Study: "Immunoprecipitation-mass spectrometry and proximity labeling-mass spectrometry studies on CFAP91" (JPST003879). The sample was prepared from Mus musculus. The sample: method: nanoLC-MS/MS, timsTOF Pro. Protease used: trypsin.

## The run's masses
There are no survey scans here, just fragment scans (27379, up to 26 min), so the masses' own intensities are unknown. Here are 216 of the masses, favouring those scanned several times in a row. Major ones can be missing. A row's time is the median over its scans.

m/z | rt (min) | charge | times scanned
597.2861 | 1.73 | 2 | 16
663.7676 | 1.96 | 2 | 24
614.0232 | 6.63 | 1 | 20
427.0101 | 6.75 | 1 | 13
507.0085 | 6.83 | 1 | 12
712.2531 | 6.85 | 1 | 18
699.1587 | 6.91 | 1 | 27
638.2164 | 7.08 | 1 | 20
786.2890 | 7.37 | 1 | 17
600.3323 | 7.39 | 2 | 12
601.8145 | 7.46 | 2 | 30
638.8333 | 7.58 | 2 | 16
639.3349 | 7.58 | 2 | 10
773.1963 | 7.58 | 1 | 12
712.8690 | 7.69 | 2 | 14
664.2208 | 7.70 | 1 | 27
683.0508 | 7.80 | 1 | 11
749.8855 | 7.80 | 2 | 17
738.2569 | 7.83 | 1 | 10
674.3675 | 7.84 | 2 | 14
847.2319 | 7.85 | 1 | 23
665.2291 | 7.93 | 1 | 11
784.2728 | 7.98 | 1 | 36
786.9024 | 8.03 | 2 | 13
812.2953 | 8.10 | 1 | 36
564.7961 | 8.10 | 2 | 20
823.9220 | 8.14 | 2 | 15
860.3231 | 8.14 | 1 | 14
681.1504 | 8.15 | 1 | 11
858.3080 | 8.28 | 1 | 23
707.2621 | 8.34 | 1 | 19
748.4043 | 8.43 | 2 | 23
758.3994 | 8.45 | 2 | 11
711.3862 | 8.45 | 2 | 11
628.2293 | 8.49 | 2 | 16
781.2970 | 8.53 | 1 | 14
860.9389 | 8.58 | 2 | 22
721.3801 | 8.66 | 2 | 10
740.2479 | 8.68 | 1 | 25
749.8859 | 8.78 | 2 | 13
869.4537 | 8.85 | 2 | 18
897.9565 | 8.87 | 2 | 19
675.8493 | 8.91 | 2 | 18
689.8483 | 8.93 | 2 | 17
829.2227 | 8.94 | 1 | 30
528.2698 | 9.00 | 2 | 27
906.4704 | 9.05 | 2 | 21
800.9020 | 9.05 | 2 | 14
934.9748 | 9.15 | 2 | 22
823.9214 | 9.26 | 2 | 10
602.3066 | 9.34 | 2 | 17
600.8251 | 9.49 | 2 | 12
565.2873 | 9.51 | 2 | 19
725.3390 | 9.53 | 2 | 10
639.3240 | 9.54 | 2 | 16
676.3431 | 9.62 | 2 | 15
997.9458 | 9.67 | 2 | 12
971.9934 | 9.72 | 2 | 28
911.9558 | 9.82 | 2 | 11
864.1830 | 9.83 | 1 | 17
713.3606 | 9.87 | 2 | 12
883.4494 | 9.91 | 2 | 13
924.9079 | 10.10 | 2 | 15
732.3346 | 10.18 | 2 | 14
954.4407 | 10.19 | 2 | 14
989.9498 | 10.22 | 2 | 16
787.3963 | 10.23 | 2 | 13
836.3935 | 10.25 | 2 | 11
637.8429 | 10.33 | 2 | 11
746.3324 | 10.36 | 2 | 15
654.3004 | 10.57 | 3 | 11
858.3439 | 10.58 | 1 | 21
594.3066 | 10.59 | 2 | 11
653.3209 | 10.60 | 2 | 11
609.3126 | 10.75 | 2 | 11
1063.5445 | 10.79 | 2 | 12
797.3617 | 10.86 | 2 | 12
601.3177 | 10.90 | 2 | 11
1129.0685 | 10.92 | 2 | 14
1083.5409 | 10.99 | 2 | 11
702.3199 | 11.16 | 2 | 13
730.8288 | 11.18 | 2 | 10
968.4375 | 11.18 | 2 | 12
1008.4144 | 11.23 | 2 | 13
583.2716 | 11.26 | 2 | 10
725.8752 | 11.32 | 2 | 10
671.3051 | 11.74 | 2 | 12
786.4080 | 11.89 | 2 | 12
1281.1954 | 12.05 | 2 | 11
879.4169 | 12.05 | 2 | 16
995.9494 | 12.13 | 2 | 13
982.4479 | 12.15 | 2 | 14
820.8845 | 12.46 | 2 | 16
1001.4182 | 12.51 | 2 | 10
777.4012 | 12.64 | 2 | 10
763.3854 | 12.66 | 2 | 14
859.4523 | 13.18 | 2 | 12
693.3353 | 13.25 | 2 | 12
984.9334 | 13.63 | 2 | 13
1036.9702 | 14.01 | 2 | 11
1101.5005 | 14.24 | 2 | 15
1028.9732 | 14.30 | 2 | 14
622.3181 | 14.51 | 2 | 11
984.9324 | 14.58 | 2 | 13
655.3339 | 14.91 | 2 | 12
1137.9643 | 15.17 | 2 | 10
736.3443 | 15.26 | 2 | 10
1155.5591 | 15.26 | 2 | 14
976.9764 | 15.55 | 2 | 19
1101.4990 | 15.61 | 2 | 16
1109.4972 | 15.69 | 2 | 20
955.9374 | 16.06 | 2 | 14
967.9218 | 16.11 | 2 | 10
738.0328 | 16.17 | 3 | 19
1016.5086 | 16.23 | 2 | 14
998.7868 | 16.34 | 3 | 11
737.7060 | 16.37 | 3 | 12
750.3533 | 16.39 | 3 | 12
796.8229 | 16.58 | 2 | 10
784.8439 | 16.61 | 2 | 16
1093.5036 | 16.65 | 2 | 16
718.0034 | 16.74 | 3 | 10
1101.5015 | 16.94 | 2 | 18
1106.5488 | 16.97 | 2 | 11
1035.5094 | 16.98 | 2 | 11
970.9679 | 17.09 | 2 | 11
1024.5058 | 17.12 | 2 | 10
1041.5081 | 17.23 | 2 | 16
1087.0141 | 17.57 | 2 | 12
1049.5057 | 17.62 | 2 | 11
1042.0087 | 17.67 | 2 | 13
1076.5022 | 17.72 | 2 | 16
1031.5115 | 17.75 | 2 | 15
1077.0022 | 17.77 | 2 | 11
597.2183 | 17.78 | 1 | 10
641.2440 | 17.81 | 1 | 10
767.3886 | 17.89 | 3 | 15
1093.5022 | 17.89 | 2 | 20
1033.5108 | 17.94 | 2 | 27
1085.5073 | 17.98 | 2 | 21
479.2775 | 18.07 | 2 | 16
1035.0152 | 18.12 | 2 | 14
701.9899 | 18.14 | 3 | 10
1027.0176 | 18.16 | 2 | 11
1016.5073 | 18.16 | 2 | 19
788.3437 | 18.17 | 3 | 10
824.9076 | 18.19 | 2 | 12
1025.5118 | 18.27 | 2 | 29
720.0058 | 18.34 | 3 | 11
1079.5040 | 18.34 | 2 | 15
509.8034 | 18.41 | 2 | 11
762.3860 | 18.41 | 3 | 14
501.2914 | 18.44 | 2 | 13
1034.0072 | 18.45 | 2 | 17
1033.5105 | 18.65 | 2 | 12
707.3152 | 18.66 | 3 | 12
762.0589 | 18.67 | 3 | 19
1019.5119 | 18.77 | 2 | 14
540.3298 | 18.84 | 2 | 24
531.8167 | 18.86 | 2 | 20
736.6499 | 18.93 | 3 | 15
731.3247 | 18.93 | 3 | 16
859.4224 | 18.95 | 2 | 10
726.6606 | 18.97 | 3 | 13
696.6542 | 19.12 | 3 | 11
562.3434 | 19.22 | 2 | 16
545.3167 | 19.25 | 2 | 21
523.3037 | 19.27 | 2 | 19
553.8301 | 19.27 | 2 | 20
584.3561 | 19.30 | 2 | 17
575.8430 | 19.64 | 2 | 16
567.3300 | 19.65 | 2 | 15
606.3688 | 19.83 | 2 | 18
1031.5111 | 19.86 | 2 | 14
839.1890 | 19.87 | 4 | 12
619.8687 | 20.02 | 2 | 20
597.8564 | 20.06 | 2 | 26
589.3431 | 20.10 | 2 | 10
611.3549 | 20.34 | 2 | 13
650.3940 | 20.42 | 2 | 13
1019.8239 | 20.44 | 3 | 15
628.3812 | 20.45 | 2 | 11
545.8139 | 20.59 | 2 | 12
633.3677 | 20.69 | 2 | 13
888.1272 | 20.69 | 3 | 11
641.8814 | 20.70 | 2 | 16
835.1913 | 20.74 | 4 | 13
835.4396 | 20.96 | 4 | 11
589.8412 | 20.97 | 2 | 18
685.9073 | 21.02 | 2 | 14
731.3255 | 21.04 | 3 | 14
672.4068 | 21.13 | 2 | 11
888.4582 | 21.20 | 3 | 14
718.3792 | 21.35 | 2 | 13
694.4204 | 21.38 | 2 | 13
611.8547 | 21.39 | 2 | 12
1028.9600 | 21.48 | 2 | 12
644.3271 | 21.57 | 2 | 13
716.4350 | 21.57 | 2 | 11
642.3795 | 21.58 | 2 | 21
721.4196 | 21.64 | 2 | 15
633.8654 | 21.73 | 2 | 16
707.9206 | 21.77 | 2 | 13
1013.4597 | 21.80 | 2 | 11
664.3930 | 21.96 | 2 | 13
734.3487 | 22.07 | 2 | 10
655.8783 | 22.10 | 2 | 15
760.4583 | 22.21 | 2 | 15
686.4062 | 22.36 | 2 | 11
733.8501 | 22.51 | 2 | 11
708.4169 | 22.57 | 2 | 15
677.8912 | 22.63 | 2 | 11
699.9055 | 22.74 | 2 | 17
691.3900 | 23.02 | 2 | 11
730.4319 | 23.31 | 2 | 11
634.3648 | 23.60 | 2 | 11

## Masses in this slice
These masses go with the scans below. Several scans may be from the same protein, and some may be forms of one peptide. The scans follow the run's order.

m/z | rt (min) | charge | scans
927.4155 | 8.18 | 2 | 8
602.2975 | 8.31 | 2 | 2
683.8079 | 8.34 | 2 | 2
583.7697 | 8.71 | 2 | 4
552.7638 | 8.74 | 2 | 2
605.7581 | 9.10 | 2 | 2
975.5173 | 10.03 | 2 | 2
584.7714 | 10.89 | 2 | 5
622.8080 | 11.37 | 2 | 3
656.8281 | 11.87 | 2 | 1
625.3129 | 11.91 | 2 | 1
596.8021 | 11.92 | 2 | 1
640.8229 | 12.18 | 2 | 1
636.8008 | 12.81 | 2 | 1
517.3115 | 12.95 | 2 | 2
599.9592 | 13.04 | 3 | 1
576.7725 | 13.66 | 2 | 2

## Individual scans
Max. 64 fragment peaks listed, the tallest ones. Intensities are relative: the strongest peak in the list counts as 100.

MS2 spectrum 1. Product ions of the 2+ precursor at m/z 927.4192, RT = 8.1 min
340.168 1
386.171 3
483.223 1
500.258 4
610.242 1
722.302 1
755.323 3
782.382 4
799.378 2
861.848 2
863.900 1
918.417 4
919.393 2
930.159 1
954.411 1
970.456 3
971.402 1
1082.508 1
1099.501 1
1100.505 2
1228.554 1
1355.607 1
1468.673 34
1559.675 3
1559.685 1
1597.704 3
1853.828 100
Assignments: 500.258: y6, 782.382: y10, 970.456: y12 +ST, 1099.501: y13 +E, 1468.673: y18, 1597.704: y19 +E, 799.378: y19++, 386.171: b5, 483.223: b6 +P, 755.323: b10, 971.402: b12 +ES, 918.417: precursor-H2O++, 1853.828: precursor, 1100.505: y13 isotope
Best candidate: GAGAEPGSGAESTGPGAGPGGGR
Chance of being right: 0.90

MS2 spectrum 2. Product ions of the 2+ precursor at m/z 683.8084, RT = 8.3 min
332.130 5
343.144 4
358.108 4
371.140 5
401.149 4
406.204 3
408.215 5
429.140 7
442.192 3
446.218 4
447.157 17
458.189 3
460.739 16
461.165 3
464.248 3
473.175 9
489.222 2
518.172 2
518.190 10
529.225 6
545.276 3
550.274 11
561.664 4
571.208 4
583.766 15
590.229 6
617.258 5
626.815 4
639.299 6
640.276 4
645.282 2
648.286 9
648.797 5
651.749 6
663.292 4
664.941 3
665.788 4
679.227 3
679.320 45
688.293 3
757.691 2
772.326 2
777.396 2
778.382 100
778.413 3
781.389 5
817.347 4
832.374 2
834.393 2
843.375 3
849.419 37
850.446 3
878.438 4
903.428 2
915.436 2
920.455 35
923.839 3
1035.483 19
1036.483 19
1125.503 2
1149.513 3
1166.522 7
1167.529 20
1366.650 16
Assignments: 550.274: y4, 679.320: y5 +E, 778.382: y6 +V, 849.419: y7 +A, 920.455: y8 +A, 1035.483: y9 +D, 1166.522: y10 +M, 583.766: y10++, 648.286: y11++ +E, 332.130: b3 +AEM, 447.157: b4 +D, 518.190: b5 +A, 688.293: b7 +AV, 446.218: y3-NH3, 903.428: y8-NH3, 429.140: b4-H2O, 1036.483: y9 isotope
Best candidate: AEMDAAVESC[+57.0215]KR
Chance of being right: 0.99

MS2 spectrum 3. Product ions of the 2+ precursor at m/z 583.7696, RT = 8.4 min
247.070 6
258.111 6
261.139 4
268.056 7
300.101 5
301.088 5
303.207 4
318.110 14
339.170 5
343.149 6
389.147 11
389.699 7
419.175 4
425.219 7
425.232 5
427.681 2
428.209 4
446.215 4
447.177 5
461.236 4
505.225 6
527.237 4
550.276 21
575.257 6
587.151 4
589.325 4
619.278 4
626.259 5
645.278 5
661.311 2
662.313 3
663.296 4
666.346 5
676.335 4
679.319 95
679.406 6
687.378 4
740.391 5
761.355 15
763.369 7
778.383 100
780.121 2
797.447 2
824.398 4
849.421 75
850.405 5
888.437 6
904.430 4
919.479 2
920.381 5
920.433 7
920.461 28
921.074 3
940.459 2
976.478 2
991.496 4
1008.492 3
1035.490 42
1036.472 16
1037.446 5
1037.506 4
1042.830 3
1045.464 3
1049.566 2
Against scan 2, the neutral mass is about 200.08 Da lighter. Shared peaks include that scan's y4, y5, y6, y7, y8 and y9. Moved by the same mass: that scan's b5 to 318.110 (b3 here).
Assignments: 550.276: y4, 679.319: y5 +E, 778.383: y6 +V, 389.699: y6++, 849.421: y7 +A, 425.219: y7++, 920.461: y8 +A, 1035.490: y9 +D, 247.070: b2 +MD, 318.110: b3 +A, 389.147: b4 +A, 446.215: y3-NH3, 661.311: y5-H2O, 761.355: y6-NH3, 300.101: b3-H2O, 575.257: precursor-NH3++
Best candidate: MDAAVESC[+57.0215]KR
Chance of being right: 0.99

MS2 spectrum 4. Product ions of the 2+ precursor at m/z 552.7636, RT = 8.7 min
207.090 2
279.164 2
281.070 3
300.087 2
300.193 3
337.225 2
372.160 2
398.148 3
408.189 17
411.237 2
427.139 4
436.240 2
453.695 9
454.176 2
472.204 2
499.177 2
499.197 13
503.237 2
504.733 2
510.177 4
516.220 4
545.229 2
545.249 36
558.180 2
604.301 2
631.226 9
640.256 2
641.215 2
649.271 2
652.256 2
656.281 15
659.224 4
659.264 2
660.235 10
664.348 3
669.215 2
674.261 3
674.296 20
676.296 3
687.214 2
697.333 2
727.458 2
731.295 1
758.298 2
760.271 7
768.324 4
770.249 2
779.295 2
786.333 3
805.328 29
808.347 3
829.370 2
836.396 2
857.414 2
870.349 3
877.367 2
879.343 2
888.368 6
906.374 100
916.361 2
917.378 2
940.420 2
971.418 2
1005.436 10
Assignments: 408.189: y3 +C[+57.0215]TK, 545.249: y4 +H, 674.296: y5 +E, 805.328: y6 +M, 906.374: y7 +T, 453.695: y7++, 1005.436: y8 +V, 503.237: y8++, 300.193: b3 +VVT, 697.333: b6 +MEH, 656.281: y5-H2O, 888.368: y7-H2O, 940.420: b8-H2O, 398.148: internal-MEH, 427.139: internal-EHC[+57.0215], 499.197: internal-TMEH, 558.180: internal-MEHC[+57.0215]
Best candidate: VVTMEHC[+57.0215]TK
Chance of being right: 0.99

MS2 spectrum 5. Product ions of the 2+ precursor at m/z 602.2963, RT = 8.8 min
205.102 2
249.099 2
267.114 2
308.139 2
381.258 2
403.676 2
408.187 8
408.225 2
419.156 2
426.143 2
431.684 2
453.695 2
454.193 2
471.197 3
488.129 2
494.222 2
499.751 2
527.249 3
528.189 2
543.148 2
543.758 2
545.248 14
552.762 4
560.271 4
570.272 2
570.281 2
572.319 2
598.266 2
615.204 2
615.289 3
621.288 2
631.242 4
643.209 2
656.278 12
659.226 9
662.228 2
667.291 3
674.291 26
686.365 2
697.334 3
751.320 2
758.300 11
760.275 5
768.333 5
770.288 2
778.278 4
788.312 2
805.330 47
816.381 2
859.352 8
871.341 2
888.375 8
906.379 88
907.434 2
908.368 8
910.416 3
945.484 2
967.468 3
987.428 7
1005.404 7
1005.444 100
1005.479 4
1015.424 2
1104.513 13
Against scan 4, the neutral mass is about 99.07 Da heavier. Recurring here: that scan's y3, y4, y5, y6, y7, y7++ and y8. Moved by the same mass, divided by the ion's charge: scan 4's y8++ to 552.762 (y9++ here).
Assignments: 408.187: y3 +C[+57.0215]TK, 545.248: y4 +H, 674.291: y5 +E, 805.330: y6 +M, 906.379: y7 +T, 453.695: y7++, 1005.444: y8 +V, 1104.513: y9 +V, 552.762: y9++, 656.278: y5-H2O, 788.312: y6-NH3, 888.375: y7-H2O, 987.428: y8-H2O, 494.222: y8-H2O++, 543.758: y9-H2O++
Best candidate: VVVTMEHC[+57.0215]TK
Chance of being right: 0.99

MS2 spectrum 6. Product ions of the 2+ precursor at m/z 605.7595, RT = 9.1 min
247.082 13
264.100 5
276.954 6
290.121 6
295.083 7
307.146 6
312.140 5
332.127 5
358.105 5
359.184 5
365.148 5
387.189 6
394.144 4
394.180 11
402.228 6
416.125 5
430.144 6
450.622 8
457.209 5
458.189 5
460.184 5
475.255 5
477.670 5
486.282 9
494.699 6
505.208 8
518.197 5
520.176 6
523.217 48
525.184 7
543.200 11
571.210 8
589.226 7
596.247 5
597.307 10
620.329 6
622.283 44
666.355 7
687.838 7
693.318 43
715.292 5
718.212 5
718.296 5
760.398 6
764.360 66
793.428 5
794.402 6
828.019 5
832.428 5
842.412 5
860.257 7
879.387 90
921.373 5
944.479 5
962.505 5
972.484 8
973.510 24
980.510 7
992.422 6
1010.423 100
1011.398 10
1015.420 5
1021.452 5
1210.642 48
Against scan 2, this peptide measures about 156.10 Da lighter. The peaks in common include that scan's b3 and b5. Shifted by that mass: scan 2's y4 to 394.180 (y3 here), y5 to 523.217 (y4 here), y6 to 622.283 (y5 here), y7 to 693.318 (y6 here), y8 to 764.360 (y7 here).
Assignments: 307.146: y2 +C[+57.0215]K, 394.180: y3 +S, 523.217: y4 +E, 622.283: y5 +V, 693.318: y6 +A, 764.360: y7 +A, 879.387: y8 +D, 1010.423: y9 +M, 332.127: b3 +AEM, 518.197: b5 +DA, 589.226: b6 +A, 290.121: y2-NH3, 505.208: y4-H2O, 992.422: y9-H2O, 571.210: b6-H2O, 387.189: internal-AVES
Best candidate: AEMDAAVESC[+57.0215]K
Chance of being right: 0.99

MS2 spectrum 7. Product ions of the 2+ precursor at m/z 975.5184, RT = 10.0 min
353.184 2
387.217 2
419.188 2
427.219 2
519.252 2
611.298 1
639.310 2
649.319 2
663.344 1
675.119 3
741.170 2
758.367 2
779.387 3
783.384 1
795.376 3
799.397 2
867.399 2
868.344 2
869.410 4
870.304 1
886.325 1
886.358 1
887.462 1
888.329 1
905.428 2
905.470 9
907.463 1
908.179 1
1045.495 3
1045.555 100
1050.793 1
Assignments: none made
Best candidate: unidentified

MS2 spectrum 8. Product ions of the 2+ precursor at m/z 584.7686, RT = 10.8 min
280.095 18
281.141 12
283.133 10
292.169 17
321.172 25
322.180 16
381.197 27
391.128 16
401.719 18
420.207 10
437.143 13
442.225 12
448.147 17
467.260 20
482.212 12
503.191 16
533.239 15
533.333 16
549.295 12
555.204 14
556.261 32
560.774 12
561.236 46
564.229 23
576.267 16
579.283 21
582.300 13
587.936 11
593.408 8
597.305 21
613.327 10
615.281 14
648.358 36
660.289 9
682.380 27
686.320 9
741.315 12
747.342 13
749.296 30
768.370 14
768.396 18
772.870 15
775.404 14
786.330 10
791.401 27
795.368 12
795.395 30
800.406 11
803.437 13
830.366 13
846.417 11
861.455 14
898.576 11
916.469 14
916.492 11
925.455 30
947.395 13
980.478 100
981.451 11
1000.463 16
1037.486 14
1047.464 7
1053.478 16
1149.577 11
Assignments: 321.172: y3 +SSK, 533.333: y5 +LV, 648.358: y6 +D, 795.395: y7 +M[+15.9949], 980.478: y10 +GGA, 556.261: y11++ +M, 749.296: b8, 830.366: b9-H2O, 576.267: precursor-NH3++, 391.128: internal-GAM[+15.9949]D
Best candidate: GMGGAM[+15.9949]DLVSSK
Chance of being right: 0.99

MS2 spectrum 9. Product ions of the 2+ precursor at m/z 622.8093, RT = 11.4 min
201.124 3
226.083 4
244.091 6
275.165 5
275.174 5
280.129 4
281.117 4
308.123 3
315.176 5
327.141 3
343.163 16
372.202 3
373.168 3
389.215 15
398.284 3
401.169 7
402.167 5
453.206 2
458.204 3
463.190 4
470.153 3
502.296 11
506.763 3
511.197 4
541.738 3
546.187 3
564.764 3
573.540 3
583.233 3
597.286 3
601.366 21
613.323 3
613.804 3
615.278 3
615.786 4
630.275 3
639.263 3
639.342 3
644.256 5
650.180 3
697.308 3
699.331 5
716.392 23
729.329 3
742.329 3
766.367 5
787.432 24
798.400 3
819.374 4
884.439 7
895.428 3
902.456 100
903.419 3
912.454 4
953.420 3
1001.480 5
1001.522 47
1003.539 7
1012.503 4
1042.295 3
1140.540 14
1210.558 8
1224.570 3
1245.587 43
Assignments: 275.174: y3 +AGK, 389.215: y4 +N, 502.296: y5 +I, 601.366: y6 +V, 716.392: y7 +D, 787.432: y8 +A, 902.456: y9 +D, 1001.522: y10 +V, 244.091: b2 +NE, 343.163: b3 +V, 644.256: b6 +DAD, 884.439: y9-H2O, 226.083: b2-H2O, 953.420: b9-NH3, 613.804: precursor-H2O++, 401.169: internal-VDAD
Best candidate: NEVDADVINAGK
Chance of being right: 0.99

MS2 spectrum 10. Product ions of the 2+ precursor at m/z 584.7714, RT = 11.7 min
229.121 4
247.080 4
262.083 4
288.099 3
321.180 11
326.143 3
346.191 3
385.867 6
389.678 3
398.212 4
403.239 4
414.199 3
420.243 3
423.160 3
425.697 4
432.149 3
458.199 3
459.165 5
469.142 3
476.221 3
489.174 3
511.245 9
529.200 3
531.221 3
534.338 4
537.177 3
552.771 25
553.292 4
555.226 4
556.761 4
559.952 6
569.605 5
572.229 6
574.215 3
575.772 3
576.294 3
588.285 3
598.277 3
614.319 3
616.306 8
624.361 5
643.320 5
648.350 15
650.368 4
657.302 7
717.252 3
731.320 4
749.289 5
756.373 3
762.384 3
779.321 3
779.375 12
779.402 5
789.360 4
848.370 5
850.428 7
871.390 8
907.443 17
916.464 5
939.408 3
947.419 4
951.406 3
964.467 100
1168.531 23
Same precursor as scan 8. A modification may sit on another residue here, which would move the fragments between the two sites. The peaks in common include scan 8's b8, y3 and y6.
Assignments: 321.180: y3 +SSK, 420.243: y4 +V, 648.350: y6 +DL, 779.402: y7 +M, 850.428: y8 +A, 907.443: y9 +G, 964.467: y10 +G, 262.083: b3 +GM[+15.9949]G, 749.289: b8, 848.370: b9 +V, 326.143: b5-CH4SO, 871.390: b10-CH4SO, 552.771: precursor-CH4SO++, 575.772: precursor-H2O++, 1168.531: precursor
Best candidate: GM[+15.9949]GGAMDLVSSK
Chance of being right: 0.99

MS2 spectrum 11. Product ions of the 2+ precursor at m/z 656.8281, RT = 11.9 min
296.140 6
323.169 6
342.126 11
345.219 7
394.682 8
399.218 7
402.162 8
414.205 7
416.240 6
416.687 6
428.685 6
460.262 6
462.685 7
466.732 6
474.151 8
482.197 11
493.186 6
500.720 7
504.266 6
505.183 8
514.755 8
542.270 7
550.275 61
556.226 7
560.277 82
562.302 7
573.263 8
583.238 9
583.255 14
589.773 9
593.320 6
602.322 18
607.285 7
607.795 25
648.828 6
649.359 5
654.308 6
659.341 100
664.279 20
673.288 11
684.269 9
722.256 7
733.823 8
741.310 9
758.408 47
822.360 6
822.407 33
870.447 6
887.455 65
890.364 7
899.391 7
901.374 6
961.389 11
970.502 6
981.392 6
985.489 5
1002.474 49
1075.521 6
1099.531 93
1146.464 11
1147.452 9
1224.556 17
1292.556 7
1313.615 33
Assignments: 345.219: y3 +LGR, 602.322: y6 +GEA, 659.341: y7 +G, 758.408: y8 +V, 887.455: y9 +E, 1002.474: y10 +D, 1099.531: y11 +P, 550.275: y11++, 607.285: y12++ +N, 654.308: b6, 342.126: internal-PDE
Best candidate: VNPDEVGGEALGR
Chance of being right: 0.99

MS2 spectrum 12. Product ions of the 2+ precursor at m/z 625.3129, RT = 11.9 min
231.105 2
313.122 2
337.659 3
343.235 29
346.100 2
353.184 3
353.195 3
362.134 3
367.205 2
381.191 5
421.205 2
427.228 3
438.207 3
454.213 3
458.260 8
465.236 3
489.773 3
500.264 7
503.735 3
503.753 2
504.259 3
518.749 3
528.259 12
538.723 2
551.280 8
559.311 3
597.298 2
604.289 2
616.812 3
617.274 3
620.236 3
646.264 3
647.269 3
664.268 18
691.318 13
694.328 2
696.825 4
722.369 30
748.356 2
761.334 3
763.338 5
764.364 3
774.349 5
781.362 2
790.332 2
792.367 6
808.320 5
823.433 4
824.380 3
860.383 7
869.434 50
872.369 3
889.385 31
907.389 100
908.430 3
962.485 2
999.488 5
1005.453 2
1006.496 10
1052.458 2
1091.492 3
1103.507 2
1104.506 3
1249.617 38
Assignments: 343.235: y3 +PVK, 458.260: y4 +D, 559.311: y5 +T, 722.369: y6 +Y, 869.434: y7 +F, 1006.496: y8 +H, 503.753: y8++, 381.191: b4, 528.259: b5 +F, 691.318: b6 +Y, 792.367: b7 +T, 907.389: b8 +D, 1103.507: b10 +PV, 774.349: b7-H2O, 889.385: b8-H2O, 353.195: a4, 500.264: a5, 616.812: precursor-NH3++, 1249.617: precursor
Best candidate: GSVHFYTDPVK
Chance of being right: 0.99

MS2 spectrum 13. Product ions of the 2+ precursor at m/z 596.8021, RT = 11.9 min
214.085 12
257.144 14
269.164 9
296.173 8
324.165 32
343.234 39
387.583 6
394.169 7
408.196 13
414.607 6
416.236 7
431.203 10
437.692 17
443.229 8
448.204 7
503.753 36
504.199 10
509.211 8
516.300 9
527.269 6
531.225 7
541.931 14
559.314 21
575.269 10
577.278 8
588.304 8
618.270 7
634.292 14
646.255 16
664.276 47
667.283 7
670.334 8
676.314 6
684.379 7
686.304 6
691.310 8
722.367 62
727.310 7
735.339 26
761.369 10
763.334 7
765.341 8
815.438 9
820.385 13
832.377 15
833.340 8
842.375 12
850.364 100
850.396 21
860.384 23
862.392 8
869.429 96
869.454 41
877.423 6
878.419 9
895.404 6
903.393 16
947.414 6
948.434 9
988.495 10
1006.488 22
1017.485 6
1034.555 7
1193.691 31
Compared with scan 12, the neutral mass is about 57.02 Da lighter. The peaks in common include scan 12's y3, y5, y6, y7, y8 and y8++. Moved by the same mass: that scan's b4 to 324.165 (b3 here), b6 to 634.292 (b5 here), b7 to 735.339 (b6 here), b8 to 850.364 (b7 here).
Assignments: 343.234: y3 +PVK, 559.314: y5 +TD, 722.367: y6 +Y, 869.429: y7 +F, 1006.488: y8 +H, 503.753: y8++, 324.165: b3 +SVH, 634.292: b5 +FY, 735.339: b6 +T, 850.364: b7 +D, 947.414: b8 +P, 988.495: y8-H2O, 296.173: a3
Best candidate: SVHFYTDPVK
Chance of being right: 0.99

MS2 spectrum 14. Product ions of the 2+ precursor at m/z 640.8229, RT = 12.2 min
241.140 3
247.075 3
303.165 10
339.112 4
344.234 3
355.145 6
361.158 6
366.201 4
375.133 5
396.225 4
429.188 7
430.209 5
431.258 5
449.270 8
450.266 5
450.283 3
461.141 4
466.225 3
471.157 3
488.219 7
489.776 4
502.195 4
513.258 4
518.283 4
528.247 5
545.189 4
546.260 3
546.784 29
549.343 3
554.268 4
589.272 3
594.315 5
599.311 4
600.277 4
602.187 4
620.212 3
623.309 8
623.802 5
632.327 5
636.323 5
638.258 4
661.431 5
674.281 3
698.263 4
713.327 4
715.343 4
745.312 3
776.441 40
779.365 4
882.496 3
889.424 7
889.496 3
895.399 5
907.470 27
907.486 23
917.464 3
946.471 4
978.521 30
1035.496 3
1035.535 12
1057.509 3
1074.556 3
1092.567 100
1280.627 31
Assignments: 449.270: y4, 661.431: y6 +LV, 776.441: y7 +D, 907.486: y8 +M, 978.521: y9 +A, 489.776: y9++, 1035.535: y10 +G, 518.283: y10++, 1092.567: y11 +G, 546.784: y11++, 620.212: b7, 344.234: y3-H2O, 431.258: y4-H2O, 889.496: y8-H2O, 1074.556: y11-H2O, 1280.627: precursor, 247.075: internal-MD, 303.165: internal-SSK, 375.133: internal-GAMD
Best candidate: GMGGAMDLVSSKK
Chance of being right: 0.99

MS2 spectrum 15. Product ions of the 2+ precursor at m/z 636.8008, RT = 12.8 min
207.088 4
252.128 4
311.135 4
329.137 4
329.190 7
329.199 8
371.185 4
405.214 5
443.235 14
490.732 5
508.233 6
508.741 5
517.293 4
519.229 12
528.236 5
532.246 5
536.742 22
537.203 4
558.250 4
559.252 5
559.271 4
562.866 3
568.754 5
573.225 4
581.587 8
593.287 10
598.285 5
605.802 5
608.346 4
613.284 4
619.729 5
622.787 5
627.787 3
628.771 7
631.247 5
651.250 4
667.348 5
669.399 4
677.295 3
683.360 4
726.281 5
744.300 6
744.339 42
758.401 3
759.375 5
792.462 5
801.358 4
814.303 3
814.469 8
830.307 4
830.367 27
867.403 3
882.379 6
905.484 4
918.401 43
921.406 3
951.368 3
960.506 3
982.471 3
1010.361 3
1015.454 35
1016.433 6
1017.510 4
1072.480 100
Assignments: 329.190: y3 +PGR, 443.235: y4 +N, 744.339: y6 +WD, 918.401: y8 +SS, 1015.454: y9 +P, 508.233: y9++, 1072.480: y10 +G, 536.742: y10++, 593.287: y11++ +I, 830.367: b8, 528.236: y10-NH3++, 627.787: precursor-H2O++, 573.225: internal-PSSWD
Best candidate: SIGPSSWDNPGR
Chance of being right: 0.99

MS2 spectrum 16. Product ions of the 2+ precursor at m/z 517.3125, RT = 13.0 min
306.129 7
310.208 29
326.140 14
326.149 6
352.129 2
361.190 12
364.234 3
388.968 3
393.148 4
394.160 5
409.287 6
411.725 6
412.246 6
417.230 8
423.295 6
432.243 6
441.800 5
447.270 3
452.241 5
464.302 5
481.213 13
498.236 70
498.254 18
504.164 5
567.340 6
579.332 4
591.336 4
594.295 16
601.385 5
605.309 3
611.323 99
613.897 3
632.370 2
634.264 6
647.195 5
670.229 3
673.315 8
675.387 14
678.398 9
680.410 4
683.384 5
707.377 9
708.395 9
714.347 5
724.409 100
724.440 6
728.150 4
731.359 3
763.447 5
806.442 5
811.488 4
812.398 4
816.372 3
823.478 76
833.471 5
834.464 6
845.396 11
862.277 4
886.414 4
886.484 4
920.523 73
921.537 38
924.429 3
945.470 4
Assignments: 361.190: y3 +DAR, 498.236: y4 +H, 611.323: y5 +L, 724.409: y6 +I, 823.478: y7 +V, 412.246: y7++, 920.523: y8 +P, 310.208: b3 +LPV, 423.295: b4 +I, 481.213: y4-NH3, 594.295: y5-NH3, 707.377: y6-NH3, 806.442: y7-NH3, 364.234: internal-ILH
Best candidate: LPVILHDAR
Chance of being right: 0.99

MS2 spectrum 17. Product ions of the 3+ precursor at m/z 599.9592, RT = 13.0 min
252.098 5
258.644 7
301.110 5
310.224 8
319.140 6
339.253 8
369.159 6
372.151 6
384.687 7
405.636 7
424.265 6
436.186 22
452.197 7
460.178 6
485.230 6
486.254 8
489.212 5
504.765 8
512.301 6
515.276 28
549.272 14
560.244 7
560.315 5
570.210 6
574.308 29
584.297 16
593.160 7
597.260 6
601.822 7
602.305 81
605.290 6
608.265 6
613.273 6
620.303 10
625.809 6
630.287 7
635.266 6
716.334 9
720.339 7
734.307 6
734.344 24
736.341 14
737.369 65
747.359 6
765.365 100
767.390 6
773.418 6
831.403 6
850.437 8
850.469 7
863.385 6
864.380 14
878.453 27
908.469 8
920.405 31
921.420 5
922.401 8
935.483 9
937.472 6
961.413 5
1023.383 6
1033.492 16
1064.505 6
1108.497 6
Assignments: 436.186: y3 +C[+57.0215]EK, 549.272: y4 +L, 620.303: y5 +A, 734.344: y6 +N, 863.385: y7 +E, 920.405: y8 +G, 1033.492: y9 +L, 515.276: b4, 602.305: b5 +S, 765.365: b6 +Y, 878.453: b7 +L, 935.483: b8 +G, 1064.505: b9 +E, 716.334: y6-H2O, 452.197: y8-NH3++, 584.297: b5-H2O, 747.359: b6-H2O, 574.308: a5, 737.369: a6, 301.110: internal-GEN, 372.151: internal-GENA
Best candidate: RVVC[+57.0215]SYLGENALC[+57.0215]EK
Chance of being right: 0.99

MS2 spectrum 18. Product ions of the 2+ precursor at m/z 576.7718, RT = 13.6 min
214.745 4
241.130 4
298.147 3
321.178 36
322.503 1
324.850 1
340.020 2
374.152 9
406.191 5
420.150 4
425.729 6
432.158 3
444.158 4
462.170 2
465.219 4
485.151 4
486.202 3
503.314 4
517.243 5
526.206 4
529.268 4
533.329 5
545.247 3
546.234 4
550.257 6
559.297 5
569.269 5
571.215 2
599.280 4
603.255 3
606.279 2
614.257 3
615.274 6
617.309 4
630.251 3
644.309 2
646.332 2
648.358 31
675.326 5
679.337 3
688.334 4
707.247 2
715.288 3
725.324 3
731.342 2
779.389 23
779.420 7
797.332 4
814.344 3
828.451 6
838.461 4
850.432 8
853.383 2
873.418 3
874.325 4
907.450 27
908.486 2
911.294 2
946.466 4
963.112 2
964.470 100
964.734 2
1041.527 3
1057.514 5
Relative to scan 8, this peptide measures about 15.99 Da lighter. Recurring here: scan 8's y3, y5 and y6. Moved by the same mass: that scan's y7 to 779.389, y10 to 964.470.
Assignments: 321.178: y3 +SSK, 533.329: y5 +LV, 648.358: y6 +D, 779.389: y7 +M, 850.432: y8 +A, 907.450: y9 +G, 964.470: y10 +G, 374.152: b5, 946.466: y10-H2O, 715.288: b8-H2O, 814.344: b9-H2O
Best candidate: GMGGAMDLVSSK
Chance of being right: 0.99

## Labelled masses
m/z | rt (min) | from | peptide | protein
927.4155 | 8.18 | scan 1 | GAGAEPGSGAESTGPGAGPGGGR | Reep6
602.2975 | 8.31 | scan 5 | VVVTMEHC[+57.0215]TK | Oxct2a (or a close relative)
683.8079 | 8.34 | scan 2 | AEMDAAVESC[+57.0215]KR | Aldh6a1
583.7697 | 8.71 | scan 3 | MDAAVESC[+57.0215]KR | Aldh6a1
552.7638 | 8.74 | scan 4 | VVTMEHC[+57.0215]TK | Oxct2a (or a close relative)
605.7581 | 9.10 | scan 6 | AEMDAAVESC[+57.0215]K | Aldh6a1
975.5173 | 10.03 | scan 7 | unknown | -
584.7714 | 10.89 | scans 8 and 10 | GM[+15.9949]GGAMDLVSSK | Oxct2a (or a close relative)
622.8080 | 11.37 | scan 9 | NEVDADVINAGK | Oxct2a (or a close relative)
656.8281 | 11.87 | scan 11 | VNPDEVGGEALGR | Hbb-b2 (or a close relative)
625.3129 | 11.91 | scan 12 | GSVHFYTDPVK | Oxct2a (or a close relative)
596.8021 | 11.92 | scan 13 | SVHFYTDPVK | Oxct2a (or a close relative)
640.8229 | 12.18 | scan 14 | GMGGAMDLVSSKK | Oxct2a (or a close relative)
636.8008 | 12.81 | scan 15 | SIGPSSWDNPGR | Reep6
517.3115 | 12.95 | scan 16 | LPVILHDAR | Reep6
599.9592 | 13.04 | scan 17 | RVVC[+57.0215]SYLGENALC[+57.0215]EK | Oxct2a (or a close relative)
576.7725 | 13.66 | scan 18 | GMGGAMDLVSSK | Oxct2a (or a close relative)

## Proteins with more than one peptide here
- Scans 1, 15 and 16: 3 peptides of Receptor accessory protein 6 (Reep6, D3YTR1). These scans cover residues 24-46, 192-200 and 235-246 of its 599 residues.
- Scans 2, 3 and 6: 3 peptides of Methylmalonate-semialdehyde/malonate-semialdehyde dehydrogenase [acylating], mitochondrial (Aldh6a1, Q9EQ20). These scans cover residues 77-88 of its 535 residues.
- Scans 4, 5, 8, 9, 10, 12, 13, 14, 17 and 18: 8 peptides of Succinyl-CoA:3-ketoacid coenzyme A transferase 2A, mitochondrial (Oxct2a, Q9JJN4). These scans cover residues 38-48, 110-124, 355-366, 420-432 and 435-444 of its 520 residues. Each could also come from a close relative.